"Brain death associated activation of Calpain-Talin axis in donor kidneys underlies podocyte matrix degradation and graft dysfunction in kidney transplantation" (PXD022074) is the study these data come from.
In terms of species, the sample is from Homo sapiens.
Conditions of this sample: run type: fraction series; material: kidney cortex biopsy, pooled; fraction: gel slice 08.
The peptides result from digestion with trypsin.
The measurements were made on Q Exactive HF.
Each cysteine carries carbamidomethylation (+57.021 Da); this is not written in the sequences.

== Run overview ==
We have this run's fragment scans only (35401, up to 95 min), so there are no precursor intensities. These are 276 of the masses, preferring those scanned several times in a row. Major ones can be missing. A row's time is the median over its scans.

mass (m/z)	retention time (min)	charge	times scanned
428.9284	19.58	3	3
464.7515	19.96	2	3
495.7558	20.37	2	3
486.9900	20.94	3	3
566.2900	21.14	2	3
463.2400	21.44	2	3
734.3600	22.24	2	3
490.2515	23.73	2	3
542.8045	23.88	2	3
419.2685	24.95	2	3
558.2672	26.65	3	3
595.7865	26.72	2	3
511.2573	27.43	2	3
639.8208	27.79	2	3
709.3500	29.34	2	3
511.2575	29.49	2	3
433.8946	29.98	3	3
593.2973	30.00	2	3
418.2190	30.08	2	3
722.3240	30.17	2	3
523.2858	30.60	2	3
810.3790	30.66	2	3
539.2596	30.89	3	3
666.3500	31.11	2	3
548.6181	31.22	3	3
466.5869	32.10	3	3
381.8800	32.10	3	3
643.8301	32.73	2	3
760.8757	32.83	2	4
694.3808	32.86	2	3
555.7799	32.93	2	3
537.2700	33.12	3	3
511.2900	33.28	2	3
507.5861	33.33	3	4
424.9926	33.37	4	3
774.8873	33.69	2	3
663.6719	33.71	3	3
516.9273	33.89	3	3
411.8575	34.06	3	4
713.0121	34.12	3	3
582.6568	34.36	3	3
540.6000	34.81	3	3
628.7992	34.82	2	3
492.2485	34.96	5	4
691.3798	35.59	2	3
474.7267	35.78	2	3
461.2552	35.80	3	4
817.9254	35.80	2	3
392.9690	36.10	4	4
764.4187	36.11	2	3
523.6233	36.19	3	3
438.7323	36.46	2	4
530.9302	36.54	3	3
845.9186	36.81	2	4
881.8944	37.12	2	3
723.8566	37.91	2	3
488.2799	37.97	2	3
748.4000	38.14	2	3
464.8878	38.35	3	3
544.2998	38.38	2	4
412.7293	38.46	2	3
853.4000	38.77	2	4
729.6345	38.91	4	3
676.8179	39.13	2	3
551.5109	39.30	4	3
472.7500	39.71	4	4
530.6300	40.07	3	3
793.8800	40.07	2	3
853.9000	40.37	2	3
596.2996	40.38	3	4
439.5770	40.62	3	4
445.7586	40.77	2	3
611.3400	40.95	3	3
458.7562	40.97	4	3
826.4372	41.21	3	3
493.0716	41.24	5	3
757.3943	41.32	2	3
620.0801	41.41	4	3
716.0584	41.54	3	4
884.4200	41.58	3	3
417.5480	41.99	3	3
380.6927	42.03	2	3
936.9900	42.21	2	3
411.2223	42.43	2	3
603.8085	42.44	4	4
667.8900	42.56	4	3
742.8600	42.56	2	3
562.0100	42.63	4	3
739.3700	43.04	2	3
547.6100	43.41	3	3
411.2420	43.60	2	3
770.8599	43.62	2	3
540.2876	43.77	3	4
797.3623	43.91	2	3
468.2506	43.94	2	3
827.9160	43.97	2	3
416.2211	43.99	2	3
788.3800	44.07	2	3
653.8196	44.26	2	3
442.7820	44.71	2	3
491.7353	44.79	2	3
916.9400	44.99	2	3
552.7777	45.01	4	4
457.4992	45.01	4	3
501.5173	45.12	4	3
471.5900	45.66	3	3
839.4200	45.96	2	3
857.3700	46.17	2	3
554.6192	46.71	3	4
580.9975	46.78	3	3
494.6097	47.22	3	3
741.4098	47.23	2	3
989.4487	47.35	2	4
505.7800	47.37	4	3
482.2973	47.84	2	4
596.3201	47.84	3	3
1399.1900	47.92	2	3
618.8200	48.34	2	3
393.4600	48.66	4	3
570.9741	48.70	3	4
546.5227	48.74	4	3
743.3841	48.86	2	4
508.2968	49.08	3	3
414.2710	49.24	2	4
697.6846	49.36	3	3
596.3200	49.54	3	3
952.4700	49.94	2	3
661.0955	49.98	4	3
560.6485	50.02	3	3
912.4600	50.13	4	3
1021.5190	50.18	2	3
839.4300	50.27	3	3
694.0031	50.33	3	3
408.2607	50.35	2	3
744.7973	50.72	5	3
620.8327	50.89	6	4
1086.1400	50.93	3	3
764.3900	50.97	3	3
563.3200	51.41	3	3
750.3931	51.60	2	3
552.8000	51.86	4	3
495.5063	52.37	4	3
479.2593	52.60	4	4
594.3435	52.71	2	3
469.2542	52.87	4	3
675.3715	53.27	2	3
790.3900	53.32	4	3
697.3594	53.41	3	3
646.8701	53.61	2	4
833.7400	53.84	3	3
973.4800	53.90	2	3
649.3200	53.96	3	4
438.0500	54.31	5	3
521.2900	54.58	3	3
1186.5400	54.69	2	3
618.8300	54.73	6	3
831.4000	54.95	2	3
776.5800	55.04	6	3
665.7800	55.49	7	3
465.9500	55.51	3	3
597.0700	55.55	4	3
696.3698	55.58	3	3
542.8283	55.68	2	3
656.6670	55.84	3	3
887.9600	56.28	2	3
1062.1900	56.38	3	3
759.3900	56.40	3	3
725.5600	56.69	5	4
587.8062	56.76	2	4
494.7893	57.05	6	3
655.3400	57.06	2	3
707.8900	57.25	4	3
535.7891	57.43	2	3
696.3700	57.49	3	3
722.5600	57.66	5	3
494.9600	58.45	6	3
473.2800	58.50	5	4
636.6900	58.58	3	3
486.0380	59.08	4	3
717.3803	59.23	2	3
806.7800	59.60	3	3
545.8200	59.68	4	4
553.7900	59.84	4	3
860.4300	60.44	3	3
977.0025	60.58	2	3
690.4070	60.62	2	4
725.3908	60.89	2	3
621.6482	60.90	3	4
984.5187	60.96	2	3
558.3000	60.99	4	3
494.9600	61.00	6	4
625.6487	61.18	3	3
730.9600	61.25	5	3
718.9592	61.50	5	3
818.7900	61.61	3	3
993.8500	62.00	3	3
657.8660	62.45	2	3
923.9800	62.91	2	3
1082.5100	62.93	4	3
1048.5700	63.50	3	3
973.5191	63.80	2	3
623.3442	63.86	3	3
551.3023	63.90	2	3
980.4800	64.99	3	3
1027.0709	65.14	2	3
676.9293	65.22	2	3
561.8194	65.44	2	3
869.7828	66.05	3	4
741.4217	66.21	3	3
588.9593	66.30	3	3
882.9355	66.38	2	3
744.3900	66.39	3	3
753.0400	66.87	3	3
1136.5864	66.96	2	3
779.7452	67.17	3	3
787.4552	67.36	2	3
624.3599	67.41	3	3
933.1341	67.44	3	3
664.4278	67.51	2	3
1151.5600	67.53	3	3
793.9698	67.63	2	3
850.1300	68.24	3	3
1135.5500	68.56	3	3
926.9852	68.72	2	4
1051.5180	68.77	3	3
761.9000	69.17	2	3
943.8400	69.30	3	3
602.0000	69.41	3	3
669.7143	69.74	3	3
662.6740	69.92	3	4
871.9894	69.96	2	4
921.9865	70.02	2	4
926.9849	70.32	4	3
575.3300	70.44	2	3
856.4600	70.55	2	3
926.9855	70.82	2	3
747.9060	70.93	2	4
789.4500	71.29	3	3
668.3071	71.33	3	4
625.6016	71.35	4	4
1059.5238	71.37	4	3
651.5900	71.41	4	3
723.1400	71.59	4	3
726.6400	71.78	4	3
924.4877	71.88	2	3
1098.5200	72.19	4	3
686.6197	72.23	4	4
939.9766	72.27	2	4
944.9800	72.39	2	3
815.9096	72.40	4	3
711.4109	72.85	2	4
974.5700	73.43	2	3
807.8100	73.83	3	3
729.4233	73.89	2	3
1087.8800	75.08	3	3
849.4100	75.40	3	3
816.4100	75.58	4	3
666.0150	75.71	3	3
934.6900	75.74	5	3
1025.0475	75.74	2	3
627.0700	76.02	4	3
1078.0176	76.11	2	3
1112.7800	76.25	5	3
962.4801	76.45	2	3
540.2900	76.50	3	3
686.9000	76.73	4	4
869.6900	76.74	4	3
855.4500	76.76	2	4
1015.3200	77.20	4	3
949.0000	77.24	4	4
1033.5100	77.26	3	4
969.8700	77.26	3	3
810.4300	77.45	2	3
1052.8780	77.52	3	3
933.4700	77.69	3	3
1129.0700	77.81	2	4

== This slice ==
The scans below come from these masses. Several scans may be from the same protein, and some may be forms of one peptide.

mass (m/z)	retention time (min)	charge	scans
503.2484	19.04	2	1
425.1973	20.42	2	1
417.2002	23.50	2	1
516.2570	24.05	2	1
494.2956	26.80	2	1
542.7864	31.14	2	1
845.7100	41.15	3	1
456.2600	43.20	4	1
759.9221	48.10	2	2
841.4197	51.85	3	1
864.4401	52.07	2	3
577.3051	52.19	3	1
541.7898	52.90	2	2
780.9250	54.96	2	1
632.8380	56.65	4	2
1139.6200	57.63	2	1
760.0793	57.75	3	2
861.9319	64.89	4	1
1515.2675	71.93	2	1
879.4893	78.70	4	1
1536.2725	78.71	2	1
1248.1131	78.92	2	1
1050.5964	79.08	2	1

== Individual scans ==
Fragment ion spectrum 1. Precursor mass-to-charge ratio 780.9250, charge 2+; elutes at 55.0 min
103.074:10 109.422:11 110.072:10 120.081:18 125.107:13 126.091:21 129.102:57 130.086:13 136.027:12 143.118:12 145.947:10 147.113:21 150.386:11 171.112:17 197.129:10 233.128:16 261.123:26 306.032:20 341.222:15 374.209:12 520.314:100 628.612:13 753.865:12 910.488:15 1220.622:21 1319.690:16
Candidate peptides:
  (ac)-KAVDAGLNVMPYIK | 35%
Annotation: y1 = 147.113 | y4 = 520.314 | y11 = 1220.622 | y12 = 1319.690 | b1 = 171.112 | b3 = 341.222 | b9 = 910.488 | y1-H2O = 129.102 | y1-NH3 = 130.086 | a1 = 143.118 | internal-PY-CO = 233.128 | internal-PY = 261.123 | internal-PYI = 374.209

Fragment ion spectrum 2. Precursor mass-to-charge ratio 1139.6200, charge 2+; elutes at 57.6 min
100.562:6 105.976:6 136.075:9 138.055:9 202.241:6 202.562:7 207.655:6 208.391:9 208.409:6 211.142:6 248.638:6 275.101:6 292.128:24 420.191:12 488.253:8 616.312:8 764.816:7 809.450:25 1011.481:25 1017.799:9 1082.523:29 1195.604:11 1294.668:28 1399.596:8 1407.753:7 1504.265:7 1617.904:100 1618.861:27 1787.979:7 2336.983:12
Candidate peptides:
  YQQAGLPLIVLAGKEYGAGSSR | 90%
Annotation: y10 = 1011.481 | y11 = 1082.523 | y12 = 1195.604 | y13 = 1294.668 | y14 = 1407.753 | y16 = 1617.904 | y16^2 = 809.450 | y18 = 1787.979 | b2 = 292.128 | b3 = 420.191 | b2-NH3 = 275.101 | internal-LP = 211.142 | Imm-Y = 136.075

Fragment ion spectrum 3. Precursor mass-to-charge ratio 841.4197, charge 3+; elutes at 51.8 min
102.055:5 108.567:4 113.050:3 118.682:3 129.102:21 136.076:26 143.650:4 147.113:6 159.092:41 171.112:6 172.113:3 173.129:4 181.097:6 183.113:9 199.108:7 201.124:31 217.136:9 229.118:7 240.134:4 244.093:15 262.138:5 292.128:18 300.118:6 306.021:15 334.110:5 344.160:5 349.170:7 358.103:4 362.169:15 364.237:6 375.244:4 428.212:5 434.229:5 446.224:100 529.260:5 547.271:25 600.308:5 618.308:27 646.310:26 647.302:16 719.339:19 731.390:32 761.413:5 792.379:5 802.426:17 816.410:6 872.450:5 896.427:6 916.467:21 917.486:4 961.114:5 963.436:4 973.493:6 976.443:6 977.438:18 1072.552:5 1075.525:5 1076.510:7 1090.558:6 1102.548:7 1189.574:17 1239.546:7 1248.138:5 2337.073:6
Candidate peptides:
  EVYQKIETVNESWNALATPSDK | 99%
Annotation: y1 = 147.113 | y2 = 262.138 | y3 = 349.170 | y4 = 446.224 | y5 = 547.271 | y6 = 618.308 | y7 = 731.390 | y8 = 802.426 | y9 = 916.467 | y10 = 1102.548 | y11 = 1189.574 | b2 = 229.118 | b6 = 761.413 | b9 = 1090.558 | b15^2 = 896.427 | y1-H2O = 129.102 | y4-H2O = 428.212 | y5-H2O = 529.260 | b7-H2O = 872.450 | b8-H2O = 973.493 | b9-H2O = 1072.552 | a1 = 102.055 | a2 = 201.124 | internal-TP-CO = 171.112 | internal-TP-H2O = 181.097 | internal-TP = 199.108 | internal-NE = 244.093 | internal-YQ = 292.128 | internal-PSD = 300.118 | Imm-Y = 136.076 | Imm-W = 159.092

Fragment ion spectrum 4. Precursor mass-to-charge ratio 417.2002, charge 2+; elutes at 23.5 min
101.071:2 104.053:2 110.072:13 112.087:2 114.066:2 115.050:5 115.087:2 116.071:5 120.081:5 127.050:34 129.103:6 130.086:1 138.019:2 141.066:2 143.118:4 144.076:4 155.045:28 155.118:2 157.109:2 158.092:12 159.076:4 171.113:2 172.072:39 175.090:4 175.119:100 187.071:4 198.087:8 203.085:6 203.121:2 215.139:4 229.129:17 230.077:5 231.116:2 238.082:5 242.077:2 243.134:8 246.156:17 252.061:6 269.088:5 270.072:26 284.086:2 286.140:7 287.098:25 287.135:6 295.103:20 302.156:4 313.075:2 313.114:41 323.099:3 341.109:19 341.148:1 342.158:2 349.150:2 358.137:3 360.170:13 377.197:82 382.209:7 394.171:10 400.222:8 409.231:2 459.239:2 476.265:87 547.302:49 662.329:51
Candidate peptides:
  GNDAVMAR | 99%
Annotation: y1 = 175.119 | y2 = 246.156 | y3 = 377.197 | y4 = 476.265 | y5 = 547.302 | y6 = 662.329 | b2 = 172.072 | b3 = 287.098 | b4 = 358.137 | y1-H2O = 157.109 | y1-NH3 = 158.092 | y2-NH3 = 229.129 | y3-NH3 = 360.170 | y4-NH3 = 459.239 | b2-NH3 = 155.045 | b3-H2O = 269.088 | b3-NH3 = 270.072 | b4-NH3 = 341.109 | a2 = 144.076 | internal-AV-CO = 143.118 | internal-DA-CO = 159.076 | internal-AV = 171.113 | internal-MA-CO = 175.090 | internal-DA = 187.071 | internal-MA = 203.085 | internal-VM-CO = 203.121 | internal-ND = 230.077 | internal-VM = 231.116 | internal-DAV = 286.140 | internal-AVM = 302.156 | Imm-M = 104.053 | Imm-R-NH3 = 112.087

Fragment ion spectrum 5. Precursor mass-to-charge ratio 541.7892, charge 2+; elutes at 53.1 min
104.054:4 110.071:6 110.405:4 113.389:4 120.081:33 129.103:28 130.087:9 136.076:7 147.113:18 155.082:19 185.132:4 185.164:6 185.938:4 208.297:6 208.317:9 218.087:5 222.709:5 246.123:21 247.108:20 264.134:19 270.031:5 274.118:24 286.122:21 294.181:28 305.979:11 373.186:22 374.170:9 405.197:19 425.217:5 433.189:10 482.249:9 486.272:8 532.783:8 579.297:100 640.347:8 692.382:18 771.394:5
Candidate peptides:
  QYVIPGMFK | 99%
Annotation: y1 = 147.113 | y2 = 294.181 | y4 = 482.249 | y5 = 579.297 | y6 = 692.382 | y1-H2O = 129.103 | y1-NH3 = 130.087 | b2-H2O = 274.118 | b3-H2O = 373.186 | b3-NH3 = 374.170 | b4-H2O = 486.272 | b6-H2O = 640.347 | b7-H2O = 771.394 | a2 = 264.134 | parent-H2O^2 = 532.783 | internal-PG = 155.082 | internal-PGM = 286.122 | internal-PGMF = 433.189 | Imm-M = 104.054 | Imm-F = 120.081 | Imm-Y = 136.076

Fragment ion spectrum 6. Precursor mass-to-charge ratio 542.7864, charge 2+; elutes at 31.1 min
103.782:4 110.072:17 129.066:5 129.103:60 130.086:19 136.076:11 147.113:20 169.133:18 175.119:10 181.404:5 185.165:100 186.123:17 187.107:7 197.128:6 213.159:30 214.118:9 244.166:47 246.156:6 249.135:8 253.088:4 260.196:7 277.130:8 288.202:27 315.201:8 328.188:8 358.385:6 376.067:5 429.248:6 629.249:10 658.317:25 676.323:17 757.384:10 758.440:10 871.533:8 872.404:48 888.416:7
Candidate peptides:
  VLDVNDNAPK | 99%
Annotation: y1 = 147.113 | y2 = 244.166 | y3 = 315.201 | y4 = 429.248 | y6 = 658.317 | y7 = 757.384 | y8 = 872.404 | b2 = 213.159 | b3 = 328.188 | y1-H2O = 129.103 | y1-NH3 = 130.086 | a2 = 185.165 | internal-VN-CO = 186.123 | internal-VN = 214.118

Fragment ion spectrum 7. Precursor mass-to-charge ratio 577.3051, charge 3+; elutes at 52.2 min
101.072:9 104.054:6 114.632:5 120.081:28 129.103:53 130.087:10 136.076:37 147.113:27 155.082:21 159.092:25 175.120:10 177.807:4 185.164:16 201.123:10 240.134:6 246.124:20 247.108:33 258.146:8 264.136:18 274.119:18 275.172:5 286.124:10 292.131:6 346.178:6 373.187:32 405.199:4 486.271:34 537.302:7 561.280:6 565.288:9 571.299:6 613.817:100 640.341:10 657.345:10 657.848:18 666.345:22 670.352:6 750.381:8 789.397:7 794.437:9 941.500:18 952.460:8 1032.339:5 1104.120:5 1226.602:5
Against scan 5, this peptide measures about 647.33 Da heavier. The peaks in common include scan 5's y1. Moved by the same mass: that scan's y2 to 941.500 (y7 here), y5 to 1226.602 (y10 here).
Candidate peptides:
  QYVIPGMFKEVYQK | 99%
Annotation: y1 = 147.113 | y2 = 275.172 | y4 = 537.302 | y5 = 666.345 | y6 = 794.437 | y7 = 941.500 | y9^2 = 565.288 | y10 = 1226.602 | y10^2 = 613.817 | y11^2 = 670.352 | b2 = 292.131 | b7 = 789.397 | y1-H2O = 129.103 | y1-NH3 = 130.087 | y2-NH3 = 258.146 | b2-H2O = 274.119 | b3-H2O = 373.187 | b4-H2O = 486.271 | b6-H2O = 640.341 | a1 = 101.072 | a2 = 264.136 | parent-H2O^3 = 571.299 | internal-PG = 155.082 | internal-PGM = 286.124 | internal-PGMFK = 561.280 | Imm-M = 104.054 | Imm-F = 120.081 | Imm-Y = 136.076

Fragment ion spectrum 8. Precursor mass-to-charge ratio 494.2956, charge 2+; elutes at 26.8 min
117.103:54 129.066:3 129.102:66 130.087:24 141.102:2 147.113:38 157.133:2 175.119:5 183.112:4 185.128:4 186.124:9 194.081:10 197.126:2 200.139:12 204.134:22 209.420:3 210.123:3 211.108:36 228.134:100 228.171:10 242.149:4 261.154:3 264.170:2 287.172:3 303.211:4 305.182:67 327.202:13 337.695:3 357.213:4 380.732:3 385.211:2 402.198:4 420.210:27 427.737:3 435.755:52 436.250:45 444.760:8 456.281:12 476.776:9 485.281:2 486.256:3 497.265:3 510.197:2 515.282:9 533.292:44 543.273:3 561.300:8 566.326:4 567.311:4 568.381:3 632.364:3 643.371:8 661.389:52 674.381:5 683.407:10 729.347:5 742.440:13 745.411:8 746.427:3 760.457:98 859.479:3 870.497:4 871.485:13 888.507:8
Candidate peptides:
  VQVKLDTGK | 99%
Annotation: y1 = 147.113 | y2 = 204.134 | y3 = 305.182 | y4 = 420.210 | y5 = 533.292 | y6 = 661.389 | y7 = 760.457 | y7^2 = 380.732 | y8 = 888.507 | y8^2 = 444.760 | b2 = 228.134 | b3 = 327.202 | b5 = 568.381 | b6 = 683.407 | y1-H2O = 129.102 | y1-NH3 = 130.087 | y2-H2O = 186.124 | y3-H2O = 287.172 | y4-H2O = 402.198 | y5-H2O = 515.282 | y6-H2O = 643.371 | y7-H2O = 742.440 | y8-H2O = 870.497 | y8-NH3 = 871.485 | y8-H2O^2 = 435.755 | y8-NH3^2 = 436.250 | b2-H2O = 210.123 | b2-NH3 = 211.108 | a2 = 200.139 | internal-VK = 228.171 | internal-KLD = 357.213 | internal-VKLD = 456.281

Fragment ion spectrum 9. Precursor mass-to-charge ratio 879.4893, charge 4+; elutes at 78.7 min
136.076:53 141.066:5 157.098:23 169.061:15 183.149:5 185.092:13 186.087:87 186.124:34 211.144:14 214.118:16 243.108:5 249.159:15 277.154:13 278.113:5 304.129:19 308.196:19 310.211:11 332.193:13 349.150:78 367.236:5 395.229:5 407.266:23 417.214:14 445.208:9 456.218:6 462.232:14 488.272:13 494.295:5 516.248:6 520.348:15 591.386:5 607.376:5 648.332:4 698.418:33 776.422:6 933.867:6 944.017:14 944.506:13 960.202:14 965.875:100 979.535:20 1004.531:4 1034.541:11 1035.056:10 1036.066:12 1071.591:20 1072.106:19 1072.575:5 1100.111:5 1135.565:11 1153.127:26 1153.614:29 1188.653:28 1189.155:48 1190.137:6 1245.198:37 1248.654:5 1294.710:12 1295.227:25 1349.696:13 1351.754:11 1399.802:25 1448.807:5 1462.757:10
Candidate peptides:
  ANYLASPPLVIAYAIAGTIRIDFEKEPLGVNAK | 90%
Annotation: y3 = 332.193 | y7 = 698.418 | y17^2 = 944.017 | y18^2 = 979.535 | y19^2 = 1036.066 | y20^2 = 1071.591 | y21^2 = 1153.127 | y22^2 = 1188.653 | y23^2 = 1245.198 | y24^2 = 1294.710 | y26^2 = 1399.802 | y27^3 = 965.875 | b2 = 186.087 | b3 = 349.150 | b4 = 462.232 | b2-NH3 = 169.061 | b4-NH3 = 445.208 | b5-NH3 = 516.248 | b27-H2O^2 = 1448.807 | internal-GV = 157.098 | internal-PL-CO = 183.149 | internal-SP = 185.092 | internal-VN-CO = 186.124 | internal-PL = 211.144 | internal-VN = 214.118 | internal-YL-CO = 249.159 | internal-YL = 277.154 | internal-NY = 278.113 | internal-PPL = 308.196 | internal-PLV = 310.211 | internal-SPPL = 395.229 | internal-PPLV = 407.266 | internal-PPLVI = 520.348 | internal-PPLVIA = 591.386 | Imm-Y = 136.076 | y22^2 13C = 1189.155

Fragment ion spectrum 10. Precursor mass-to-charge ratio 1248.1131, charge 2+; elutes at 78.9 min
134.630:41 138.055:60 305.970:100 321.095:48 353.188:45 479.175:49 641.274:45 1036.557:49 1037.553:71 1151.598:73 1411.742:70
Candidate peptides:
  FDTDVELTYFLN(deam)GGILNYMIR | 55%
Annotation: y9 = 1036.557 | y10 = 1151.598 | y12 = 1411.742 | b4 = 479.175

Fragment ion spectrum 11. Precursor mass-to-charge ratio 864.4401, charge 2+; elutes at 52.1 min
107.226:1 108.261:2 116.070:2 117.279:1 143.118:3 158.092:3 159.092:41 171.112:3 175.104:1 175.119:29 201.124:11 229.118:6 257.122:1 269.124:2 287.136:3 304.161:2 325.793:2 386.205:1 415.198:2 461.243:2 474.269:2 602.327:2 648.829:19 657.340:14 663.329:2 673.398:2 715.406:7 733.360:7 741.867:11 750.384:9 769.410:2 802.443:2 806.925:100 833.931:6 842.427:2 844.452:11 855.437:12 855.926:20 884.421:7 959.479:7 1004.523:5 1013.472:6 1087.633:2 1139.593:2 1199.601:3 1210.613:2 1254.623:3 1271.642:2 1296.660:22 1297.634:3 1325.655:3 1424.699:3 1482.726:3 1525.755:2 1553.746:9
Candidate peptides:
  DIWPTRDEIQAVER | 99%
Annotation: y1 = 175.119 | y2 = 304.161 | y4 = 474.269 | y5 = 602.327 | y6 = 715.406 | y7 = 844.452 | y8 = 959.479 | y11^2 = 657.340 | y12^2 = 750.384 | y13^2 = 806.925 | b2 = 229.118 | b3 = 415.198 | b6 = 769.410 | b7 = 884.421 | b8 = 1013.472 | b10 = 1254.623 | b11 = 1325.655 | b11^2 = 663.329 | b12 = 1424.699 | b13 = 1553.746 | y1-NH3 = 158.092 | y2-NH3 = 287.136 | y3-NH3 = 386.205 | y10-NH3 = 1199.601 | y11-NH3 = 1296.660 | y11-NH3^2 = 648.829 | y12-NH3 = 1482.726 | y12-NH3^2 = 741.867 | a2 = 201.124 | a13 = 1525.755 | parent-H2O^2 = 855.437 | parent-NH3^2 = 855.926 | internal-AV-CO = 143.118 | internal-AV = 171.112 | Imm-W = 159.092

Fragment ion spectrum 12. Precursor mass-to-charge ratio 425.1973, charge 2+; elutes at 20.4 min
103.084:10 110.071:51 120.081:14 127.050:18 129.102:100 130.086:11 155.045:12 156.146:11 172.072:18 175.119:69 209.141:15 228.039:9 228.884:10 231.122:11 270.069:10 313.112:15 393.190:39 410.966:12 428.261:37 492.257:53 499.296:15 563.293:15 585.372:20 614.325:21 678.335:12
Relative to scan 4, this peptide measures about 15.99 Da heavier. The peaks in common include that scan's b2 and y1. Shifted by that mass: scan 4's y3 to 393.190, y4 to 492.257, y5 to 563.293.
Candidate peptides:
  GNDAVM(ox)AR | 99%
Annotation: y1 = 175.119 | y3 = 393.190 | y4 = 492.257 | y5 = 563.293 | b2 = 172.072 | y4-CH4SO = 428.261 | y5-CH4SO = 499.296 | y6-CH4SO = 614.325 | b2-NH3 = 155.045 | b3-NH3 = 270.069

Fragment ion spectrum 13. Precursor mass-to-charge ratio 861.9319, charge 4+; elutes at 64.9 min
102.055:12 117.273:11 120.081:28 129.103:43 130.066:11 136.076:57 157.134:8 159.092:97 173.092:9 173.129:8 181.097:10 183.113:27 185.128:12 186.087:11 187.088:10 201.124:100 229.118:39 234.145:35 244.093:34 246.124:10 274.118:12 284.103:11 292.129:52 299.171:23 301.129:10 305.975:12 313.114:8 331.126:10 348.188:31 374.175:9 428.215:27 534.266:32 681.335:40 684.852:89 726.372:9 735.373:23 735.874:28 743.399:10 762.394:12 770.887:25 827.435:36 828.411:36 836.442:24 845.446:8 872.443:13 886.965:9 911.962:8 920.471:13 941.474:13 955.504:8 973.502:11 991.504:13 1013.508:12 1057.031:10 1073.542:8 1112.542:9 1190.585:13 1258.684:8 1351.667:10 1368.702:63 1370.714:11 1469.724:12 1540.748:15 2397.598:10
Candidate peptides:
  EVYQKIETVNESWNALATPSDKLFFWNSK | 90%
Annotation: y2 = 234.145 | y3 = 348.188 | y4 = 534.266 | y5 = 681.335 | y6 = 828.411 | y11 = 1368.702 | y11^2 = 684.852 | y12^2 = 735.373 | y13^2 = 770.887 | y14^2 = 827.435 | b2 = 229.118 | b8 = 991.504 | y1-H2O = 129.103 | y11-NH3 = 1351.667 | y12-H2O^2 = 726.372 | y19-NH3^2 = 1112.542 | b3-H2O = 374.175 | b7-H2O = 872.443 | b8-H2O = 973.502 | b9-NH3 = 1073.542 | b26-NH3^2 = 1540.748 | a1 = 102.055 | a2 = 201.124 | internal-AL-CO = 157.134 | internal-AT = 173.092 | internal-AL = 185.128 | internal-NA = 186.087 | internal-NE = 244.093 | internal-SW-CO = 246.124 | internal-SW = 274.118 | internal-YQ = 292.129 | internal-NAL = 299.171 | internal-WN = 301.129 | internal-NES-H2O = 313.114 | internal-NES = 331.126 | internal-PSDK = 428.215 | Imm-F = 120.081 | Imm-Y = 136.076 | Imm-W = 159.092 | y12^2 13C = 735.874

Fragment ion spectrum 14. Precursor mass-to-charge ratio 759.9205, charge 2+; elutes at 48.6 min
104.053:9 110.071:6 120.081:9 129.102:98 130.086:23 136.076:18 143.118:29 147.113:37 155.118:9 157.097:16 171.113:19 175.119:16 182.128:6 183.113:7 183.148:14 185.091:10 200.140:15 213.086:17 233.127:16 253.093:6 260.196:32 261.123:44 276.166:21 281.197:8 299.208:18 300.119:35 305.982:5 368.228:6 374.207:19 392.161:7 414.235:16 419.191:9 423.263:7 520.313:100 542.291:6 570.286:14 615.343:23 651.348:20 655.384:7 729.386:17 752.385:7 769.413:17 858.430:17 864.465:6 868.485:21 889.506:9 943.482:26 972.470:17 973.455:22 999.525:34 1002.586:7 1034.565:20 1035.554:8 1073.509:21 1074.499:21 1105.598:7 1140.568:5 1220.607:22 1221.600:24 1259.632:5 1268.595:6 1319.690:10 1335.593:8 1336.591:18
Candidate peptides:
  KAVDAGLNVMPYIK | 99%
Annotation: y1 = 147.113 | y2 = 260.196 | y3 = 423.263 | y4 = 520.313 | y5 = 651.348 | y7 = 864.465 | y9 = 1034.565 | y10 = 1105.598 | y12 = 1319.690 | b2 = 200.140 | b3 = 299.208 | b4 = 414.235 | b6 = 542.291 | b7 = 655.384 | b8 = 769.413 | b9 = 868.485 | b10 = 999.525 | b12 = 1259.632 | y1-H2O = 129.102 | y1-NH3 = 130.086 | b2-H2O = 182.128 | b2-NH3 = 183.113 | b3-H2O = 281.197 | b8-NH3 = 752.385 | internal-PYI = 374.207 | internal-MPY = 392.161 | Imm-M = 104.053 | Imm-Y = 136.076
Likely also present: SPDFTNENPLETR, 2+, precursor 760.35. Ions: y1 = 175.119 | b2 = 185.091 | y2 = 276.166 | b3 = 300.119 | y5 = 615.343 | y6 = 729.386 | y7 = 858.430 | y8 = 972.470

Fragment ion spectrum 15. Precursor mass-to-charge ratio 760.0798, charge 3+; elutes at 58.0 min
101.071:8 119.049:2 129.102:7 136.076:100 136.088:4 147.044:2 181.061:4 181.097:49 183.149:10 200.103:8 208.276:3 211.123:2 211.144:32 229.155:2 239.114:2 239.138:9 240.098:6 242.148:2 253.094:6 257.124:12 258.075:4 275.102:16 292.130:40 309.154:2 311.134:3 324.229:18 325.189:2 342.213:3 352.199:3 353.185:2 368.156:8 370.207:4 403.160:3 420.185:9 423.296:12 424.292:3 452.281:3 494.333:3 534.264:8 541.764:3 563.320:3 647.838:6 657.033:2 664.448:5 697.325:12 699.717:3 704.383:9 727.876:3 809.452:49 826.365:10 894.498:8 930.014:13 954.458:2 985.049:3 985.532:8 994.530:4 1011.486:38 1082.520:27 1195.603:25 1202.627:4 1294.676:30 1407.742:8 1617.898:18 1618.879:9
Same neutral mass as scan 2, in a different charge state and at about the same time. Shared peaks include scan 2's b3, y10, y11, y12, y13, y14, y16 and y16^2.
Candidate peptides:
  YQQAGLPLIVLAGKEYGAGSSR | 99%
Annotation: y6 = 534.264 | y7 = 697.325 | y8 = 826.365 | y9 = 954.458 | y10 = 1011.486 | y11 = 1082.520 | y11^2 = 541.764 | y12 = 1195.603 | y13 = 1294.676 | y13^2 = 647.838 | y14 = 1407.742 | y14^2 = 704.383 | y16 = 1617.898 | y16^2 = 809.452 | y18^2 = 894.498 | y19^2 = 930.014 | b2 = 292.130 | b3 = 420.185 | y20-H2O^2 = 985.049 | y20-NH3^2 = 985.532 | b2-NH3 = 275.102 | b3-NH3 = 403.160 | internal-LP-CO = 183.149 | internal-QA = 200.103 | internal-LP = 211.144 | internal-AGL = 242.148 | internal-QQ = 257.124 | internal-LPL = 324.229 | internal-QAGL = 370.207 | internal-PLIV = 423.296 | Imm-Q = 101.071 | Imm-Y = 136.076

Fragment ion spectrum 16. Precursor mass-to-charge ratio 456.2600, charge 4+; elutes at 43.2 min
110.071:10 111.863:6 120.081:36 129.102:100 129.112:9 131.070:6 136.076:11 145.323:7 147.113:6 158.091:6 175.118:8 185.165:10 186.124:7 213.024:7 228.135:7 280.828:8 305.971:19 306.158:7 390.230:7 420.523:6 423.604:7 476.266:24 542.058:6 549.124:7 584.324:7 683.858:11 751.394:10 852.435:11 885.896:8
Candidate peptides:
  VQVKLDTGKTFQAVMR with an M+1 precursor | 90%
Annotation: y1 = 175.118 | y2 = 306.158 | y4 = 476.266 | y6 = 751.394 | y7 = 852.435 | y12^2 = 683.858 | b2 = 228.135 | y1-NH3 = 158.091 | Imm-F = 120.081 | Imm-R = 129.112

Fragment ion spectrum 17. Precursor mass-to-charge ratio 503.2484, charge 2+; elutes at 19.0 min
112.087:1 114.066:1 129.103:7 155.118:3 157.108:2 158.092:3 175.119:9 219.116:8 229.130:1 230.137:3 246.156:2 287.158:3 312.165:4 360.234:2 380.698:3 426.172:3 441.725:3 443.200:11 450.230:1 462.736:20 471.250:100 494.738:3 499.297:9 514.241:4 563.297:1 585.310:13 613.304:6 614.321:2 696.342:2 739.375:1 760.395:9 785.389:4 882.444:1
Candidate peptides:
  RGNDAVM(ox)AR | 99%
Annotation: y1 = 175.119 | y2 = 246.156 | y5 = 563.297 | b4 = 443.200 | b5 = 514.241 | b6 = 613.304 | y1-H2O = 157.108 | y1-NH3 = 158.092 | y2-NH3 = 229.130 | y5-CH4SO = 499.297 | y8-CH4SO = 785.389 | b4-NH3 = 426.172 | b7-CH4SO = 696.342 | a6 = 585.310 | parent-CH4SO^2 = 471.250 | parent-NH3^2 = 494.738 | Imm-R-NH3 = 112.087

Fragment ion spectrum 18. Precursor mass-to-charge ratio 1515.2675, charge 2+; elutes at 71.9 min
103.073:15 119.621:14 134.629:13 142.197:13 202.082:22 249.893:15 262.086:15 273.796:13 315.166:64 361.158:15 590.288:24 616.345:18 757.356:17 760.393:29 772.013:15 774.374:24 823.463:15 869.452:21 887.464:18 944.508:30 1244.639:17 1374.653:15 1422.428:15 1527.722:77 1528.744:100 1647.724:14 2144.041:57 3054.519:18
Candidate peptides:
  SNLVGM(ox)GVIPLEYLPGENADALGLTGQER | 90%
Annotation: y5 = 590.288 | y7 = 760.393 | y9 = 944.508 | y15 = 1527.722 | b2 = 202.082 | b3 = 315.166 | b8 = 774.374 | b9 = 887.464 | b8-NH3 = 757.356 | b9-CH4SO = 823.463 | b9-H2O = 869.452 | internal-GM(ox)G = 262.086

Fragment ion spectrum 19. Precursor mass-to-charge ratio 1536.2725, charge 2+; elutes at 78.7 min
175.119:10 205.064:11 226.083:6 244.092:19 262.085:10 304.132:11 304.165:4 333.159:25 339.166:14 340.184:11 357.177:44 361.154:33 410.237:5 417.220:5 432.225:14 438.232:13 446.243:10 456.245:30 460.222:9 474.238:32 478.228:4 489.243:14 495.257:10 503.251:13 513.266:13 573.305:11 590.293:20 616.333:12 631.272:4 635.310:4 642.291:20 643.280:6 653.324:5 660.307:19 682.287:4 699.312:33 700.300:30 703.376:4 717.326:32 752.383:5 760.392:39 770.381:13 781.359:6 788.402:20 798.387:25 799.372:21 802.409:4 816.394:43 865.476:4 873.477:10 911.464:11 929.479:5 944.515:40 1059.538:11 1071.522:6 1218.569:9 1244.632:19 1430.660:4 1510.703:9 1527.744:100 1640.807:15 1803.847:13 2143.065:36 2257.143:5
Compared with scan 18, the neutral mass is about 42.01 Da heavier. Recurring here: that scan's y5, y7, y9 and y15. Moved by the same mass: that scan's b2 to 244.092, b3 to 357.177, b8 to 816.394, b9 to 929.479.
Candidate peptides:
  (ac)-SNLVGM(ox)GVIPLEYLPGENADALGLTGQER | 90%
Annotation: y1 = 175.119 | y2 = 304.165 | y3 = 432.225 | y4 = 489.243 | y5 = 590.293 | y6 = 703.376 | y7 = 760.392 | y8 = 873.477 | y9 = 944.515 | y10 = 1059.538 | y12 = 1244.632 | y14 = 1430.660 | y15 = 1527.744 | y16 = 1640.807 | y20 = 2143.065 | b2 = 244.092 | b3 = 357.177 | b4 = 456.245 | b5 = 513.266 | b6 = 660.307 | b7 = 717.326 | b8 = 816.394 | b9 = 929.479 | y15-NH3 = 1510.703 | b2-H2O = 226.083 | b3-H2O = 339.166 | b4-H2O = 438.232 | b5-H2O = 495.257 | b6-H2O = 642.291 | b6-NH3 = 643.280 | b7-CH4SO = 653.324 | b7-H2O = 699.312 | b7-NH3 = 700.300 | b8-H2O = 798.387 | b8-NH3 = 799.372 | b9-CH4SO = 865.476 | b9-H2O = 911.464 | a8 = 788.402 | internal-GM(ox) = 205.064 | internal-GM(ox)G = 262.085 | internal-VGM(ox) = 304.132 | internal-VGM(ox)G = 361.154 | internal-LVGM(ox) = 417.220 | internal-PLEY = 503.251 | internal-PLEYL = 616.333

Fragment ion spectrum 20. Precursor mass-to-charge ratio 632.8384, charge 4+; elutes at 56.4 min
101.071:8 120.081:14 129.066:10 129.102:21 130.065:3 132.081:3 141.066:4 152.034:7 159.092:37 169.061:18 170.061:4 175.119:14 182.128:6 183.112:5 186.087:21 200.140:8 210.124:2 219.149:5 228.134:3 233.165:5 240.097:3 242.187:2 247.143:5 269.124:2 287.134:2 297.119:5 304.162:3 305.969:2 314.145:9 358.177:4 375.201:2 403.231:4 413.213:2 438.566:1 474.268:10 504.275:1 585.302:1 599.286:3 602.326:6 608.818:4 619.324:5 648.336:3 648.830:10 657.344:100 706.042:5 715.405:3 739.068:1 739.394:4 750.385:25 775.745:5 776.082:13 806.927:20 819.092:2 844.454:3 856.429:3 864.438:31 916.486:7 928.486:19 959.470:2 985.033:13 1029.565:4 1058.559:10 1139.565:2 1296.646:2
Relative to scan 11, the neutral mass is about 800.46 Da heavier. Shared peaks include scan 11's y4, y5, y6, y7, y8, y11^2, y12^2 and y13^2. Moved by the same mass: that scan's b2 to 1029.565 (b9 here).
Candidate peptides:
  GQQVFLKDIWPTRDEIQAVER | 99%
Annotation: y1 = 175.119 | y2 = 304.162 | y3 = 403.231 | y4 = 474.268 | y5 = 602.326 | y6 = 715.405 | y7 = 844.454 | y8 = 959.470 | y10^2 = 608.818 | y11^2 = 657.344 | y11^3 = 438.566 | y12^2 = 750.385 | y13^2 = 806.927 | y14^2 = 864.438 | y15^2 = 928.486 | y15^3 = 619.324 | y16^2 = 985.033 | y17^2 = 1058.559 | y17^3 = 706.042 | y18^3 = 739.068 | b2 = 186.087 | b3 = 314.145 | b4 = 413.213 | b8 = 916.486 | b9 = 1029.565 | y2-NH3 = 287.134 | y5-NH3 = 585.302 | y11-NH3 = 1296.646 | y11-NH3^2 = 648.830 | b2-NH3 = 169.061 | b3-NH3 = 297.119 | b11-NH3^2 = 648.336 | internal-QV-CO = 200.140 | internal-VF-CO = 219.149 | internal-QV = 228.134 | internal-LK = 242.187 | internal-VF = 247.143 | internal-QVF = 375.201 | Imm-Q = 101.071 | Imm-F = 120.081 | Imm-W = 159.092

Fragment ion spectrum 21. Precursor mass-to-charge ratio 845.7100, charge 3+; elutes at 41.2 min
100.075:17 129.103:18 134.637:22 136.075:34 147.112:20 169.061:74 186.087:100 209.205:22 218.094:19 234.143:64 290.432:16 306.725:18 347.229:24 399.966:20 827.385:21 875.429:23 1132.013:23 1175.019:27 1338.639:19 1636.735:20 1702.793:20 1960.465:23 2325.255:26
Candidate peptides: unidentified

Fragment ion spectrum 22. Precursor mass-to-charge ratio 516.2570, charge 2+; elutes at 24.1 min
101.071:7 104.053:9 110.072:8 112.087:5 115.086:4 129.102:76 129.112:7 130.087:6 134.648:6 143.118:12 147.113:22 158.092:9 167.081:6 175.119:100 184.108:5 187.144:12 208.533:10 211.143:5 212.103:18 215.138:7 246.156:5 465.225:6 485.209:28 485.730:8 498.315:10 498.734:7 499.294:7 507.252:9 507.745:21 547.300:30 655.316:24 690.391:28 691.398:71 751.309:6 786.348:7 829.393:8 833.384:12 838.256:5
Relative to scan 4, the neutral mass is about 198.11 Da heavier. The peaks in common include that scan's y1, y2 and y5. Shifted by that mass: that scan's b3 to 485.209 (b4 here).
Candidate peptides:
  (ac)-RGNDAVMAR | 80%
Annotation: y1 = 175.119 | y2 = 246.156 | y5 = 547.300 | y8 = 833.384 | b4 = 485.209 | b6 = 655.316 | b7 = 786.348 | y1-NH3 = 158.092 | parent-H2O^2 = 507.252 | parent-NH3^2 = 507.745 | Imm-M = 104.053 | Imm-R-NH3 = 112.087 | Imm-R = 129.112

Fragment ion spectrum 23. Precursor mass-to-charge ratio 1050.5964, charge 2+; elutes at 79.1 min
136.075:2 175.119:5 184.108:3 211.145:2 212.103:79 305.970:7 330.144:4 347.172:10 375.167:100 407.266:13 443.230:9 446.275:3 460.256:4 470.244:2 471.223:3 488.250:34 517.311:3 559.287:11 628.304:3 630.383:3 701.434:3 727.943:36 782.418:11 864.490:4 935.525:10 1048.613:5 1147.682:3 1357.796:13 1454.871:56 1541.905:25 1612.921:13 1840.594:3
Candidate peptides:
  (+26)-ANYLASPPLVIAYAIAGTIR | 80%
Annotation: y1 = 175.119 | y4 = 446.275 | y5 = 517.311 | y6 = 630.383 | y7 = 701.434 | y8 = 864.490 | y9 = 935.525 | y10 = 1048.613 | y11 = 1147.682 | y13 = 1357.796 | y14 = 1454.871 | y14^2 = 727.943 | y15 = 1541.905 | y16 = 1612.921 | b2 = 212.103 | b3 = 375.167 | b4 = 488.250 | b5 = 559.287 | b4-H2O = 470.244 | b4-NH3 = 471.223 | b6-H2O = 628.304 | a2 = 184.108 | a3 = 347.172 | a4 = 460.256 | internal-PL = 211.145 | internal-PPLV = 407.266 | Imm-Y = 136.075

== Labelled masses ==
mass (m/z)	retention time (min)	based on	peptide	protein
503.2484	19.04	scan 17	RGNDAVM(ox)AR	ACO1
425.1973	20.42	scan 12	GNDAVM(ox)AR	ACO1
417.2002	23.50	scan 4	GNDAVMAR	ACO1
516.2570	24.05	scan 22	(ac)-RGNDAVMAR (uncertain)	ACO1, if the peptide is right
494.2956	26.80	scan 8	VQVKLDTGK	ACO1
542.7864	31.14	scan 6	VLDVNDNAPK	CDH11
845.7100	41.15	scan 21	unassigned	-
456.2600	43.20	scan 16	VQVKLDTGKTFQAVMR with an M+1 precursor	ACO1
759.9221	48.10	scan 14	KAVDAGLNVMPYIK	ACO1
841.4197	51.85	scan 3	EVYQKIETVNESWNALATPSDK	ACO1
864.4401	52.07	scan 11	DIWPTRDEIQAVER	ACO1
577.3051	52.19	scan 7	QYVIPGMFKEVYQK	ACO1
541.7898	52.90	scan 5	QYVIPGMFK	ACO1
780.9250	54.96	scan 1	(ac)-KAVDAGLNVMPYIK (only a guess)	ACO1, if the peptide is right
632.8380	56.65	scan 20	GQQVFLKDIWPTRDEIQAVER	ACO1
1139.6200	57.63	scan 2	YQQAGLPLIVLAGKEYGAGSSR	ACO1
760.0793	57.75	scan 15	YQQAGLPLIVLAGKEYGAGSSR	ACO1
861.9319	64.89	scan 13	EVYQKIETVNESWNALATPSDKLFFWNSK	ACO1
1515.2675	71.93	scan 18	SNLVGM(ox)GVIPLEYLPGENADALGLTGQER	ACO1
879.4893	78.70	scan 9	ANYLASPPLVIAYAIAGTIRIDFEKEPLGVNAK	ACO1
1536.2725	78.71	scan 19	(ac)-SNLVGM(ox)GVIPLEYLPGENADALGLTGQER	ACO1
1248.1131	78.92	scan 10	FDTDVELTYFLN(deam)GGILNYMIR (uncertain)	ACO1, if the peptide is right
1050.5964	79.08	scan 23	(+26)-ANYLASPPLVIAYAIAGTIR (uncertain)	ACO1, if the peptide is right

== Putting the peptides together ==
- Scans 2, 3, 4, 5, 7, 8, 9, 11, 12, 13, 14, 15, 16, 17, 18, 19 and 20: 14 peptides of Cytoplasmic aconitate hydratase (ACO1, P21399). These scans cover residues 455-468, 548-639, 713-721, 759-780, 806-834 and 849-864 of its 889 residues. Scans 1, 10, 22 and 23 may belong here too.